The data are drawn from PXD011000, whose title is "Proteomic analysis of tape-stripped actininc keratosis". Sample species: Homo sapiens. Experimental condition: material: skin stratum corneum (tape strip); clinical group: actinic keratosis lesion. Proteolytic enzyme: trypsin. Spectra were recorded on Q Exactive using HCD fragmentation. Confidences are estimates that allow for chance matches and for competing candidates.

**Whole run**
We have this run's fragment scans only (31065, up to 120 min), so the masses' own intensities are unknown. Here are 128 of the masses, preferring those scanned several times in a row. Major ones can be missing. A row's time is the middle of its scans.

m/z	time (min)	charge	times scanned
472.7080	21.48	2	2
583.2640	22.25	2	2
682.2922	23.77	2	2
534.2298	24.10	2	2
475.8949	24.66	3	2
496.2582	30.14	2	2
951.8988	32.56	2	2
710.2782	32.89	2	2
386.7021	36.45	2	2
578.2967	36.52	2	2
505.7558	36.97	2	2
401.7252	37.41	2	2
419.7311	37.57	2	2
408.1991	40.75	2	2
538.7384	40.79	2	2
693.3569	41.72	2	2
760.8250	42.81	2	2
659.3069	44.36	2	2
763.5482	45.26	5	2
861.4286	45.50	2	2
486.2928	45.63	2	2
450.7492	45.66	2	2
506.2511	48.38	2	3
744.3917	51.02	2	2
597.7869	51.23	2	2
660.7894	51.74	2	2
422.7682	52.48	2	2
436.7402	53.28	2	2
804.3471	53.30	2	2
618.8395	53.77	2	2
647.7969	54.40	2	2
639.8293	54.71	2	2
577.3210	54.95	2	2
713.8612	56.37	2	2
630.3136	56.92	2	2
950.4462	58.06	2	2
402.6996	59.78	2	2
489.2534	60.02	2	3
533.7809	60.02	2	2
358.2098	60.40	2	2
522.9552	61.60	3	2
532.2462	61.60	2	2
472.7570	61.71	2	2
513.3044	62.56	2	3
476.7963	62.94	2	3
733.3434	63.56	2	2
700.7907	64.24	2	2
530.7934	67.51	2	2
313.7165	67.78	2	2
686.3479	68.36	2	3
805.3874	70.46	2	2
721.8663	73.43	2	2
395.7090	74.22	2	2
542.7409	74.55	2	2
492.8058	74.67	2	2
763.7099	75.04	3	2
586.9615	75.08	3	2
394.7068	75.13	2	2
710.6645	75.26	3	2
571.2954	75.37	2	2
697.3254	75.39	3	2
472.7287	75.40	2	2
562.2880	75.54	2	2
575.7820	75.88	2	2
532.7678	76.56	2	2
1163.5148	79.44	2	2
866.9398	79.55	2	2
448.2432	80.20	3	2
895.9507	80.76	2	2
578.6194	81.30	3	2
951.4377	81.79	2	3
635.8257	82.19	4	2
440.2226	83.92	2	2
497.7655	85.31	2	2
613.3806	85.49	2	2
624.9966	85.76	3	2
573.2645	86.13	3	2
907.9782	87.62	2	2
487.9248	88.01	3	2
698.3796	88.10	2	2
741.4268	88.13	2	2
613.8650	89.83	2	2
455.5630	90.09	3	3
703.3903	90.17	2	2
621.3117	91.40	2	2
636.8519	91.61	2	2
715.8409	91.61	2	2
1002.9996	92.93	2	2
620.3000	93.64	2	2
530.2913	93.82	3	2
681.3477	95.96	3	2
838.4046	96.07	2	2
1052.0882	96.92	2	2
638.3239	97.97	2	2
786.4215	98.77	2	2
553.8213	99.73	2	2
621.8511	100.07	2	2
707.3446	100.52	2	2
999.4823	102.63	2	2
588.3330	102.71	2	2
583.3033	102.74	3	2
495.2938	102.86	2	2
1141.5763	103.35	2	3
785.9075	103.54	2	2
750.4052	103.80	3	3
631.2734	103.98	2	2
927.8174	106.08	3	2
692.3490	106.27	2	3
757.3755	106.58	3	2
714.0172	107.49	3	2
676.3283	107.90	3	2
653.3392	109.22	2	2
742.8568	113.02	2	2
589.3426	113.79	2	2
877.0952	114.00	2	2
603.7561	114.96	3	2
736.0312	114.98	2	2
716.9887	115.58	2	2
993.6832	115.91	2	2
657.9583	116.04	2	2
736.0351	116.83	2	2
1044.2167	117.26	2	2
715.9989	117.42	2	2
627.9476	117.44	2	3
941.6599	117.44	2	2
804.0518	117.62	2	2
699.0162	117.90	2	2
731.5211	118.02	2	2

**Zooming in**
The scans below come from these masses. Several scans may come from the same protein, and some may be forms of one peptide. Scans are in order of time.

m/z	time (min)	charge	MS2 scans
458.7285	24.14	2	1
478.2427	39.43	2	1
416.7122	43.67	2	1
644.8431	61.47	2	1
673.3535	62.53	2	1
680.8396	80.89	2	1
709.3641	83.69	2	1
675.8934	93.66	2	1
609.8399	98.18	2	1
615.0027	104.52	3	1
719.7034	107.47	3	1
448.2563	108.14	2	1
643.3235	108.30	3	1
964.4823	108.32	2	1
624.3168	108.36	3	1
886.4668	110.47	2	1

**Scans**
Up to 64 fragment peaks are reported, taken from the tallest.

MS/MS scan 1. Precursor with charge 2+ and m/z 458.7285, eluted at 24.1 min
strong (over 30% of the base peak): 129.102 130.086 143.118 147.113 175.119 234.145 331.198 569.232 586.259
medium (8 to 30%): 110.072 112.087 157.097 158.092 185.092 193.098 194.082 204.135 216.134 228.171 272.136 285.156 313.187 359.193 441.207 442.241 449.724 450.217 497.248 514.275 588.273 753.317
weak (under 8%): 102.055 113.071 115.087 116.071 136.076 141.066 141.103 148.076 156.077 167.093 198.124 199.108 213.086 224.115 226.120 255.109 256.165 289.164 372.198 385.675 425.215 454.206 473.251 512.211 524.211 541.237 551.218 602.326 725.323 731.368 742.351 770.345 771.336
Best candidate: unassigned

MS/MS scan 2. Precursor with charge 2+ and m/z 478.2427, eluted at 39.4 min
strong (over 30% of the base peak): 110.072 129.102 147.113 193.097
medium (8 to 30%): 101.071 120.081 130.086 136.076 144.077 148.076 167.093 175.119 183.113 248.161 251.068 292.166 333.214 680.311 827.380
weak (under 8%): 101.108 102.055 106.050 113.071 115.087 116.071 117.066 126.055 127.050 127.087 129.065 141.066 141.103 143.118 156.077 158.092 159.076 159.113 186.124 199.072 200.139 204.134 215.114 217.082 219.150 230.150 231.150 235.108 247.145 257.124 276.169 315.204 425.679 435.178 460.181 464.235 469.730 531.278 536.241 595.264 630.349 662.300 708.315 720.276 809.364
Best candidate: KFSESETK, probability 99%
Fragment annotation: a1 (101.11) | imm. E (102.06) | imm. F (120.08) | y1-H2O (129.10) | y1-NH3 (130.09) | y1 (147.11) | y2-H2O (230.15) | y2 (248.16) | b2 (276.17) | y4 (464.24) | p-NH3^2+ (469.73) | y6-H2O (662.30) | y6 (680.31) | b6 (708.32) | b7 (809.36) | y7 (827.38)

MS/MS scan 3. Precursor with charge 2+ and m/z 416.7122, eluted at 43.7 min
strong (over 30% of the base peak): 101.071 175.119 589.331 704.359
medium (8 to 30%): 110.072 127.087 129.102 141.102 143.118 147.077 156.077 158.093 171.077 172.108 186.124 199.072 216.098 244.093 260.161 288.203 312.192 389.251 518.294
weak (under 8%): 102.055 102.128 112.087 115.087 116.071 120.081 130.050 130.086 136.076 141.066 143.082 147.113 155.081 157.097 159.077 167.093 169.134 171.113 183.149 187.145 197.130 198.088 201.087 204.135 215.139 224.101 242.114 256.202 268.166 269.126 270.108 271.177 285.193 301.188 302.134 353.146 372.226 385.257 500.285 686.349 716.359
Best candidate: [Carbamidomethyl]-ADAETLR, probability 85%
Fragment annotation: a1 (101.07) | imm. E (102.06) | imm. R-NH3 (112.09) | y1-NH3 (158.09) | y1 (175.12) | internal-TL-CO (187.15) | internal-TL-H2O (197.13) | internal-AE (201.09) | internal-TL (215.14) | a2 (216.10) | b2 (244.09) | y2-NH3 (271.18) | y2 (288.20) | internal-AET (302.13) | y3-NH3 (372.23) | y3 (389.25) | y4-H2O (500.29) | y4 (518.29) | y5 (589.33) | y6-H2O (686.35) | y6 (704.36)

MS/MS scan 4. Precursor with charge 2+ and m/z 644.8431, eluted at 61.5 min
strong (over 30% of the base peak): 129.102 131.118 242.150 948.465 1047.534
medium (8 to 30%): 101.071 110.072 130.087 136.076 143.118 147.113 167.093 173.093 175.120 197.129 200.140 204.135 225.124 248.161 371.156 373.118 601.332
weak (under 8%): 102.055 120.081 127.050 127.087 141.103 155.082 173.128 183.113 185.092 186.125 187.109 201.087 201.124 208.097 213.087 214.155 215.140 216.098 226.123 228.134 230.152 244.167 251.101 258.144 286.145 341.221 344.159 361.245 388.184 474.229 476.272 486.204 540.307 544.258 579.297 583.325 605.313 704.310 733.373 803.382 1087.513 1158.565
Best candidate: LQVSQQEDITK, probability 99%
Fragment annotation: imm. Q (101.07) | imm. E (102.06) | y1-H2O (129.10) | y1-NH3 (130.09) | y1 (147.11) | a2 (214.16) | b2-NH3 (225.12) | y2-H2O (230.15) | b2 (242.15) | y2 (248.16) | b3 (341.22) | internal-SQQ (344.16) | y3 (361.25) | y4 (476.27) | y10-H2O^2+ (579.30) | y5 (605.31) | y6 (733.37) | y8 (948.47) | y9 (1047.53) | y10-NH3 (1158.57)

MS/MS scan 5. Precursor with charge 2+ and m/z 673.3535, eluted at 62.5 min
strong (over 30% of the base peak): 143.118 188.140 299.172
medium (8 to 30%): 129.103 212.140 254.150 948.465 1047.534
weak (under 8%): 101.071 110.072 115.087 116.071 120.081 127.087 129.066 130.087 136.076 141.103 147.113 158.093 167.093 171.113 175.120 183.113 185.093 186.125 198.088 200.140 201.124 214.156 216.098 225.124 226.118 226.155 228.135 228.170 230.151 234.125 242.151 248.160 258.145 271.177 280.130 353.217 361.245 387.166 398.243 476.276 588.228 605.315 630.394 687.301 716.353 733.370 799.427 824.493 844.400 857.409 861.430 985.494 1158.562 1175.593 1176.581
Relative to scan 4, the neutral mass is about 57.02 Da heavier. Recurring here: scan 4's y1, y2, y3, y4, y5, y6, y8 and y9. Shifted by that mass: scan 4's b2 to 299.17, b3 to 398.24.
Best candidate: [Carbamidomethyl]-LQVSQQEDITK, probability 90%
Fragment annotation: imm. Q (101.07) | y1-H2O (129.10) | y1-NH3 (130.09) | a1 (143.12) | y1 (147.11) | b1 (171.11) | internal-SQ-H2O (198.09) | internal-QV-CO (200.14) | internal-SQ (216.10) | internal-QV (228.14) | y2-H2O (230.15) | y2 (248.16) | a2 (271.18) | b2 (299.17) | y3 (361.25) | b3 (398.24) | y4 (476.28) | y5 (605.32) | y6-NH3 (716.35) | y6 (733.37) | y7-NH3 (844.40) | y7 (861.43) | y8 (948.47) | y9 (1047.53) | y10-NH3 (1158.56) | y10 (1175.59)

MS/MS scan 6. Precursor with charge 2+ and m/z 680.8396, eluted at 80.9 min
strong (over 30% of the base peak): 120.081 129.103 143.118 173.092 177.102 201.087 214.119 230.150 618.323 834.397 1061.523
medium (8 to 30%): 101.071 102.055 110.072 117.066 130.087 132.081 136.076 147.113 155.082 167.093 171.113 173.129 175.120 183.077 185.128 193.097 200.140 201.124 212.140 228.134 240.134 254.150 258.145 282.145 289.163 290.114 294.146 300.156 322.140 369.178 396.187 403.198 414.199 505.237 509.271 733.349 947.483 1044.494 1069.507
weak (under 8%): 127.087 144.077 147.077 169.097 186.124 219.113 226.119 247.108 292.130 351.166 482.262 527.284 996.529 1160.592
Best candidate: EAVNITDLSENR, probability 99%
Fragment annotation: a1 (102.06) | internal-AV-CO (143.12) | internal-AV (171.11) | a2 (173.09) | internal-LS-CO (173.13) | y1 (175.12) | b2-H2O (183.08) | internal-VN-CO (186.12) | internal-NI-CO (200.14) | b2 (201.09) | internal-LS (201.12) | internal-VN (214.12) | internal-NI (228.13) | b3-H2O (282.15) | y2 (289.16) | b3 (300.16) | b4-H2O (396.19) | b4 (414.20) | y4 (505.24) | b5-H2O (509.27) | b5 (527.28) | y5 (618.32) | y6 (733.35) | y7 (834.40) | y8 (947.48) | y9-NH3 (1044.49) | y9 (1061.52) | y10 (1160.59)

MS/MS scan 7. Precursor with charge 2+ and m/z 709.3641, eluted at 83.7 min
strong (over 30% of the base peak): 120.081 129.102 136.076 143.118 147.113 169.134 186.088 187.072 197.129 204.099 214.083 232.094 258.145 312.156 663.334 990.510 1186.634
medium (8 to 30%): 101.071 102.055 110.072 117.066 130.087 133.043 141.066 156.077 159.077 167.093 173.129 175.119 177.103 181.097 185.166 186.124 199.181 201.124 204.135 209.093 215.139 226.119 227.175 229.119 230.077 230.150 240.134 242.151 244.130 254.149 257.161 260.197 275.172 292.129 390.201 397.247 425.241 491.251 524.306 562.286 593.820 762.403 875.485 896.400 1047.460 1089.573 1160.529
Best candidate: [Carbamidomethyl]-SSPVDLVTATDQK, probability 70%
Fragment annotation: imm. Q (101.07) | a1 (117.07) | y1-H2O (129.10) | y1-NH3 (130.09) | y1 (147.11) | a2 (204.10) | b2-H2O (214.08) | b2 (232.09) | y2-H2O (257.16) | y2-NH3 (258.15) | y2 (275.17) | internal-PVD (312.16) | y3 (390.20) | internal-PVDL (425.24) | y4 (491.25) | internal-PVDLV (524.31) | y5 (562.29) | y11^2+ (593.82) | y6 (663.33) | y7 (762.40) | y8 (875.49) | y9 (990.51) | y10 (1089.57) | y11 (1186.63)

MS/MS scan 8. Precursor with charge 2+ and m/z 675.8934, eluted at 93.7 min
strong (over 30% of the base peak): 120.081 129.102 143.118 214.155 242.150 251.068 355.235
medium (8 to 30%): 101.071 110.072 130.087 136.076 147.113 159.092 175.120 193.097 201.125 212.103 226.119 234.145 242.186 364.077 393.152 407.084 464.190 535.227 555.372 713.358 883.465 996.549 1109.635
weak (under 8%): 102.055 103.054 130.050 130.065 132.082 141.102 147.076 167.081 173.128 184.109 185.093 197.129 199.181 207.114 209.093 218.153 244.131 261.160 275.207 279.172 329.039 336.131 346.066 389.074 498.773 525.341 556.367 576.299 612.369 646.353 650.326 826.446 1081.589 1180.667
Best candidate: [Carbamidomethyl]-LAILGIHNEVSK, probability 85%
Fragment annotation: imm. E (102.06) | imm. H (110.07) | y1-H2O (129.10) | y1-NH3 (130.09) | a1 (143.12) | y1 (147.11) | a2 (214.16) | y2 (234.15) | b2 (242.15) | b3 (355.24) | y9^2+ (498.77) | b5 (525.34) | y5 (576.30) | y6 (713.36) | y7 (826.45) | y8 (883.47) | y9 (996.55) | y10 (1109.64) | y11 (1180.67)

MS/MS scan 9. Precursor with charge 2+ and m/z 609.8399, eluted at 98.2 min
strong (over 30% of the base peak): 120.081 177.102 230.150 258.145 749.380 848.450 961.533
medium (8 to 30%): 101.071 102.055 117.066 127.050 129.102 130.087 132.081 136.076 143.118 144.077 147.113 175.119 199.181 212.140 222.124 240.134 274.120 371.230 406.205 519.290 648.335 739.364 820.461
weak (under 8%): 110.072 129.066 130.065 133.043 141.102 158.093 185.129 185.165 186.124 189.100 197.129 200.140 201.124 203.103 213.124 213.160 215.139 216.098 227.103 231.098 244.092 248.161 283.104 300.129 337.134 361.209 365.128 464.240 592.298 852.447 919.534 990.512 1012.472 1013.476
Best candidate: [Carbamidomethyl]-SLLVTELGSSR, probability 65%
Fragment annotation: imm. E (102.06) | a1 (117.07) | y1-NH3 (158.09) | y1 (175.12) | internal-LV-CO (185.17) | internal-VT (201.12) | internal-TE-CO (203.10) | internal-LV (213.16) | a2 (230.15) | internal-TE (231.10) | b2-H2O (240.13) | b2 (258.15) | b3 (371.23) | y4 (406.21) | y5 (519.29) | y6 (648.34) | y7 (749.38) | y8 (848.45) | y9 (961.53)

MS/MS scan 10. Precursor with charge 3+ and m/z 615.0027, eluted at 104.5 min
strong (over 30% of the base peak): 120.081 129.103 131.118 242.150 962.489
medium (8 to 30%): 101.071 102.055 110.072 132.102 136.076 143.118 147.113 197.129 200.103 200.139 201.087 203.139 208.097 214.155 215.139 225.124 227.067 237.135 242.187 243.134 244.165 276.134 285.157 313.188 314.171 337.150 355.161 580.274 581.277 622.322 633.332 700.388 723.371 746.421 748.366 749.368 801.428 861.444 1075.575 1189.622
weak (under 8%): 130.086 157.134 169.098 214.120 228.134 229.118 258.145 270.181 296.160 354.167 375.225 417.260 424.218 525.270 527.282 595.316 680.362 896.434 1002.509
Best candidate: LQLEAVNITDLSENRK, probability 99%
Fragment annotation: imm. Q (101.07) | imm. E (102.06) | y1-H2O (129.10) | y1-NH3 (130.09) | y1 (147.11) | a2 (214.16) | b2-NH3 (225.12) | b2 (242.15) | internal-AVN (285.16) | internal-LEA-H2O (296.16) | internal-LEA (314.17) | y3 (417.26) | y10^2+ (595.32) | y5 (633.33) | y12^2+ (680.36) | y6 (746.42) | y14^2+ (801.43) | y7 (861.44) | y8 (962.49) | y9 (1075.58) | y10 (1189.62)

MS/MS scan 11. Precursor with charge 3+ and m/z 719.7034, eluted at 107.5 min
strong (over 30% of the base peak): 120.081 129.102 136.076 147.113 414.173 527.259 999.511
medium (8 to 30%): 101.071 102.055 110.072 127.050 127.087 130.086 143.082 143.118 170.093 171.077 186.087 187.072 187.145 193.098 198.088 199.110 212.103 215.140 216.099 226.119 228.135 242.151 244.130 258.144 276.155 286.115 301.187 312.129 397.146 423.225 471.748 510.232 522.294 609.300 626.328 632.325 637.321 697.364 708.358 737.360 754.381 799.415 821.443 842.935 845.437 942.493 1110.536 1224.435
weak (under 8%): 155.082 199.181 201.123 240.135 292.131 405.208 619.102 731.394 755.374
Best candidate: [Carbamidomethyl]-NNQLVAGYLQGPNVNLEEK, probability 65%
Fragment annotation: imm. Q (101.07) | imm. E (102.06) | internal-GP-CO (127.09) | y1-H2O (129.10) | y1-NH3 (130.09) | imm. Y (136.08) | y1 (147.11) | internal-GP (155.08) | internal-QG (186.09) | internal-PN (212.10) | internal-NL (228.14) | internal-QL (242.15) | y2-H2O (258.14) | y2 (276.16) | b2 (286.12) | internal-AGY (292.13) | b3-NH3 (397.15) | b3 (414.17) | y7^2+ (423.23) | y8^2+ (471.75) | b4-NH3 (510.23) | b4 (527.26) | b5-NH3 (609.30) | b5 (626.33) | y5 (632.33) | b6 (697.36) | y6 (731.39) | b7-NH3 (737.36) | b7 (754.38) | y7 (845.44) | y8 (942.49) | y9 (999.51) | y10-NH3 (1110.54)

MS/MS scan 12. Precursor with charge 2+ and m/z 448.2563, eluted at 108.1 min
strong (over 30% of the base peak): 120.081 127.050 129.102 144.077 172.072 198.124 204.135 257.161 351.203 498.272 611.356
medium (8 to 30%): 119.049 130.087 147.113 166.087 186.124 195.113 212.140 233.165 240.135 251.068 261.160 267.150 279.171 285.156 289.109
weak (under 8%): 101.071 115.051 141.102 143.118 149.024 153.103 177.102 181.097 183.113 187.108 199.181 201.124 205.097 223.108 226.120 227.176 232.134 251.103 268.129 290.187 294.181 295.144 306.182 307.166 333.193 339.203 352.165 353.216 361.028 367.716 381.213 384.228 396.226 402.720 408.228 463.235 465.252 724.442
Best candidate: [Carbamidomethyl]-NIIFFGK, probability 85%
Fragment annotation: imm. F (120.08) | y1-H2O (129.10) | y1-NH3 (130.09) | a1 (144.08) | y1 (147.11) | b1 (172.07) | internal-FG-CO (177.10) | y2-H2O (186.12) | y2-NH3 (187.11) | internal-II-CO (199.18) | y2 (204.14) | internal-FG (205.10) | internal-II (227.18) | internal-IF-CO (233.17) | a2 (257.16) | internal-IF (261.16) | internal-FF-CO (267.15) | b2-NH3 (268.13) | b2 (285.16) | internal-FF (295.14) | y5^2+ (306.18) | y3-H2O (333.19) | y3 (351.20) | internal-FFG (352.17) | b3-NH3 (381.21) | internal-IFF (408.23) | internal-IFFG (465.25) | y4 (498.27) | y5 (611.36) | y6 (724.44)

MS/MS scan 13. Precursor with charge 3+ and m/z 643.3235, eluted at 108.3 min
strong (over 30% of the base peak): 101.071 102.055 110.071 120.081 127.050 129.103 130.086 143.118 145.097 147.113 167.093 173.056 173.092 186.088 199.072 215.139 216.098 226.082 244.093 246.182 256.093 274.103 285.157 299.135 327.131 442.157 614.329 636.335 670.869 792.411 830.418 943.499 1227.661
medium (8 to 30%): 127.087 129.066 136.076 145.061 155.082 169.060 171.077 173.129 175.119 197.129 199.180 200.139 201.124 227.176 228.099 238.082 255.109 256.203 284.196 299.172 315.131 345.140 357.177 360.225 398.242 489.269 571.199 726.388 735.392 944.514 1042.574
Best candidate: GDTANEIGQVLH[Carbamidomethyl]FENVK, probability 90%
Fragment annotation: imm. Q (101.07) | imm. E (102.06) | imm. H (110.07) | imm. F (120.08) | y1-H2O (129.10) | y1-NH3 (130.09) | a2 (145.06) | internal-TA-CO (145.10) | y1 (147.11) | internal-TA-H2O (155.08) | b2 (173.06) | internal-TA (173.09) | internal-AN (186.09) | internal-NE-CO (216.10) | internal-NE-H2O (226.08) | internal-NE (244.09) | y2 (246.18) | b3-H2O (256.09) | b3 (274.10) | internal-GQV (285.16) | internal-IGQ (299.17) | internal-ANE (315.13) | b4-H2O (327.13) | b4 (345.14) | internal-NEI (357.18) | y3 (360.23) | internal-IGQV (398.24) | b5-NH3 (442.16) | y4 (489.27) | b6-NH3 (571.20) | y10^2+ (614.33) | y5 (636.34) | y11^2+ (670.87) | y12-H2O^2+ (726.39) | y12^2+ (735.39) | y13^2+ (792.41) | y6 (830.42) | y7 (943.50) | y8 (1042.57) | y10 (1227.66)

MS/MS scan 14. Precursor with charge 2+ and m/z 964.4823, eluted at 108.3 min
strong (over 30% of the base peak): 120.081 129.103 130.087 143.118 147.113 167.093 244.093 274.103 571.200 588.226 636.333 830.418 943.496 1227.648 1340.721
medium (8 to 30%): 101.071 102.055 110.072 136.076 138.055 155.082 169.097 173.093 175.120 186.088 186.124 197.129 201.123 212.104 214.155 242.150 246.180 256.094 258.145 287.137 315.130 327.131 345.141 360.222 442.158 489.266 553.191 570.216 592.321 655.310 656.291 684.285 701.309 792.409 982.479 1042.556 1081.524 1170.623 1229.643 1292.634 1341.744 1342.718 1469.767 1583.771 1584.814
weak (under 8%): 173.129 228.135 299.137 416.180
The same neutral mass as scan 13, in a different charge state and at about the same time. Recurring here: scan 13's y3, y4, y5, y6, y7, y8, y10 and y13^2+.
Best candidate: GDTANEIGQVLH[Carbamidomethyl]FENVK, probability 90%
Fragment annotation: imm. Q (101.07) | imm. E (102.06) | imm. H (110.07) | imm. F (120.08) | y1-H2O (129.10) | y1-NH3 (130.09) | y1 (147.11) | internal-TA-H2O (155.08) | internal-TA (173.09) | internal-AN (186.09) | internal-QV (228.14) | internal-NE (244.09) | y2 (246.18) | b3-H2O (256.09) | b3 (274.10) | internal-TAN (287.14) | internal-ANE (315.13) | b4-H2O (327.13) | b4 (345.14) | y3 (360.22) | internal-TANE (416.18) | b5-NH3 (442.16) | y4 (489.27) | b6-H2O (570.22) | b6-NH3 (571.20) | b6 (588.23) | y5 (636.33) | b7-NH3 (684.29) | b7 (701.31) | y13^2+ (792.41) | y6 (830.42) | y7 (943.50) | y8 (1042.56) | b11-NH3 (1081.52) | y9 (1170.62) | y10 (1227.65) | b12 (1292.63) | y11 (1340.72) | y12 (1469.77)

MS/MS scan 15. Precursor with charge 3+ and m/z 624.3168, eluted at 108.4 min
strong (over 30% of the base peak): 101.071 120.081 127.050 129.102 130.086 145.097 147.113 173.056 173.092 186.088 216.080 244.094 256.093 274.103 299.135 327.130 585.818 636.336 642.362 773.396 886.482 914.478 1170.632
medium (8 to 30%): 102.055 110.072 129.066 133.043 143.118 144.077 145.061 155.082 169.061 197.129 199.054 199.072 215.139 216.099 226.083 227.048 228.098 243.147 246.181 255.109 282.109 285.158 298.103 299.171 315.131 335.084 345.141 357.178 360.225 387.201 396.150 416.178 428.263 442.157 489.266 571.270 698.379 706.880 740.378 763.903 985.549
Compared with scan 13, the neutral mass is about 57.02 Da lighter. Shared peaks include that scan's b2, b3, b4, y1, y2, y3, y4 and y5. Shifted by that mass, divided by the ion's charge: scan 13's y6 to 773.40, y7 to 886.48, y8 to 985.55, y10 to 1170.63, y10^2+ to 585.82.
Best candidate: GDTANEIGQVLHFENVK, probability 99%
Fragment annotation: imm. Q (101.07) | imm. E (102.06) | imm. H (110.07) | imm. F (120.08) | y1-H2O (129.10) | y1-NH3 (130.09) | a2 (145.06) | internal-TA-CO (145.10) | y1 (147.11) | internal-TA-H2O (155.08) | b2 (173.06) | internal-TA (173.09) | internal-AN (186.09) | internal-NE-CO (216.10) | internal-NE-H2O (226.08) | internal-NE (244.09) | y2 (246.18) | b3-H2O (256.09) | b3 (274.10) | internal-GQV (285.16) | internal-IGQ (299.17) | internal-ANE (315.13) | b4-H2O (327.13) | b4 (345.14) | internal-NEI (357.18) | y3 (360.23) | y6^2+ (387.20) | internal-TANE (416.18) | b5-NH3 (442.16) | y4 (489.27) | y10^2+ (585.82) | y5 (636.34) | y11^2+ (642.36) | y12^2+ (706.88) | y13^2+ (763.90) | y6 (773.40) | y7 (886.48) | y8 (985.55) | y10 (1170.63)

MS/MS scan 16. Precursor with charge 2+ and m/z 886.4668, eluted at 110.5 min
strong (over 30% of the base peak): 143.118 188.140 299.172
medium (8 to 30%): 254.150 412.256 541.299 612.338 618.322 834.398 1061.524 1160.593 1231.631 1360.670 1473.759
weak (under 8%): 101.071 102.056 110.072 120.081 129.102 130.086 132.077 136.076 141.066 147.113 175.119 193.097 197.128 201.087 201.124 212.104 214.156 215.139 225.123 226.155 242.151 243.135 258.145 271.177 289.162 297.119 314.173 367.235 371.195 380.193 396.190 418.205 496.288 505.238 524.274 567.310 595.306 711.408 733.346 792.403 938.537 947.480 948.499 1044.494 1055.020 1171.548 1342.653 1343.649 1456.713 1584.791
Against scan 6, the neutral mass is about 411.25 Da heavier. Recurring here: scan 6's y2, y4, y5, y6, y7, y8, y9 and y10. Shifted by that mass: scan 6's b2 to 612.34 (b5 here), b3 to 711.41 (b6 here), b5 to 938.54 (b8 here).
Best candidate: [Carbamidomethyl]-LQLEAVNITDLSENR, probability 70%
Fragment annotation: imm. Q (101.07) | imm. E (102.06) | a1 (143.12) | y1 (175.12) | internal-IT-H2O (197.13) | internal-EA (201.09) | internal-LS (201.12) | internal-QL-CO (214.16) | internal-IT (215.14) | internal-LE-H2O (225.12) | internal-QL (242.15) | internal-LE (243.14) | a2 (271.18) | y2 (289.16) | b2 (299.17) | internal-LEA (314.17) | internal-QLE (371.20) | b3 (412.26) | y3 (418.21) | y4 (505.24) | b4-NH3 (524.27) | b4 (541.30) | b5-NH3 (595.31) | b5 (612.34) | y5 (618.32) | b6 (711.41) | y6 (733.35) | y14-H2O^2+ (792.40) | y7 (834.40) | b8 (938.54) | y8 (947.48) | y9-NH3 (1044.49) | y9 (1061.52) | y10 (1160.59) | y11 (1231.63) | y12-H2O (1342.65) | y12-NH3 (1343.65) | y12 (1360.67) | y13 (1473.76) | y14-NH3 (1584.79)

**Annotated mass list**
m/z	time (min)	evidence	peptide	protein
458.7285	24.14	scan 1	unlabelled	-
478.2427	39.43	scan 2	KFSESETK	SERPINB5
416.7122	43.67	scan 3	[Carbamidomethyl]-ADAETLR	ANXA5
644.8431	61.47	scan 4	LQVSQQEDITK	IMPA1
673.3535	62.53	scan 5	[Carbamidomethyl]-LQVSQQEDITK	IMPA1
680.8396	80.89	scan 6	EAVNITDLSENR	IL1RN
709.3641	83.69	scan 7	[Carbamidomethyl]-SSPVDLVTATDQK (uncertain)	IMPA1, if the peptide is right
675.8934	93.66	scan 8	[Carbamidomethyl]-LAILGIHNEVSK	ACTN1
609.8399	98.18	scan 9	[Carbamidomethyl]-SLLVTELGSSR (uncertain)	IMPA1, if the peptide is right
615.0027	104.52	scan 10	LQLEAVNITDLSENRK	IL1RN
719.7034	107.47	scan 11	[Carbamidomethyl]-NNQLVAGYLQGPNVNLEEK (uncertain)	IL1RN, if the peptide is right
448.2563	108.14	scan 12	[Carbamidomethyl]-NIIFFGK	SERPINB5
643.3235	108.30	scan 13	GDTANEIGQVLH[Carbamidomethyl]FENVK	SERPINB5
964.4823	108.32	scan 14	GDTANEIGQVLH[Carbamidomethyl]FENVK	SERPINB5
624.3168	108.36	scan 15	GDTANEIGQVLHFENVK	SERPINB5
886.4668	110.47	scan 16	[Carbamidomethyl]-LQLEAVNITDLSENR (uncertain)	IL1RN, if the peptide is right

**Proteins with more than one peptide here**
- Scans 2, 12, 13, 14 and 15: 3 peptides of Serpin B5 (SERPINB5, P36952). These scans cover residues 48-64, 174-181 and 365-371 of its 375 residues.
- Scans 6 and 10: 2 peptides of Interleukin-1 receptor antagonist protein (IL1RN, P18510). These scans cover residues 103-118 of its 177 residues. Scans 11 and 16 may belong here too.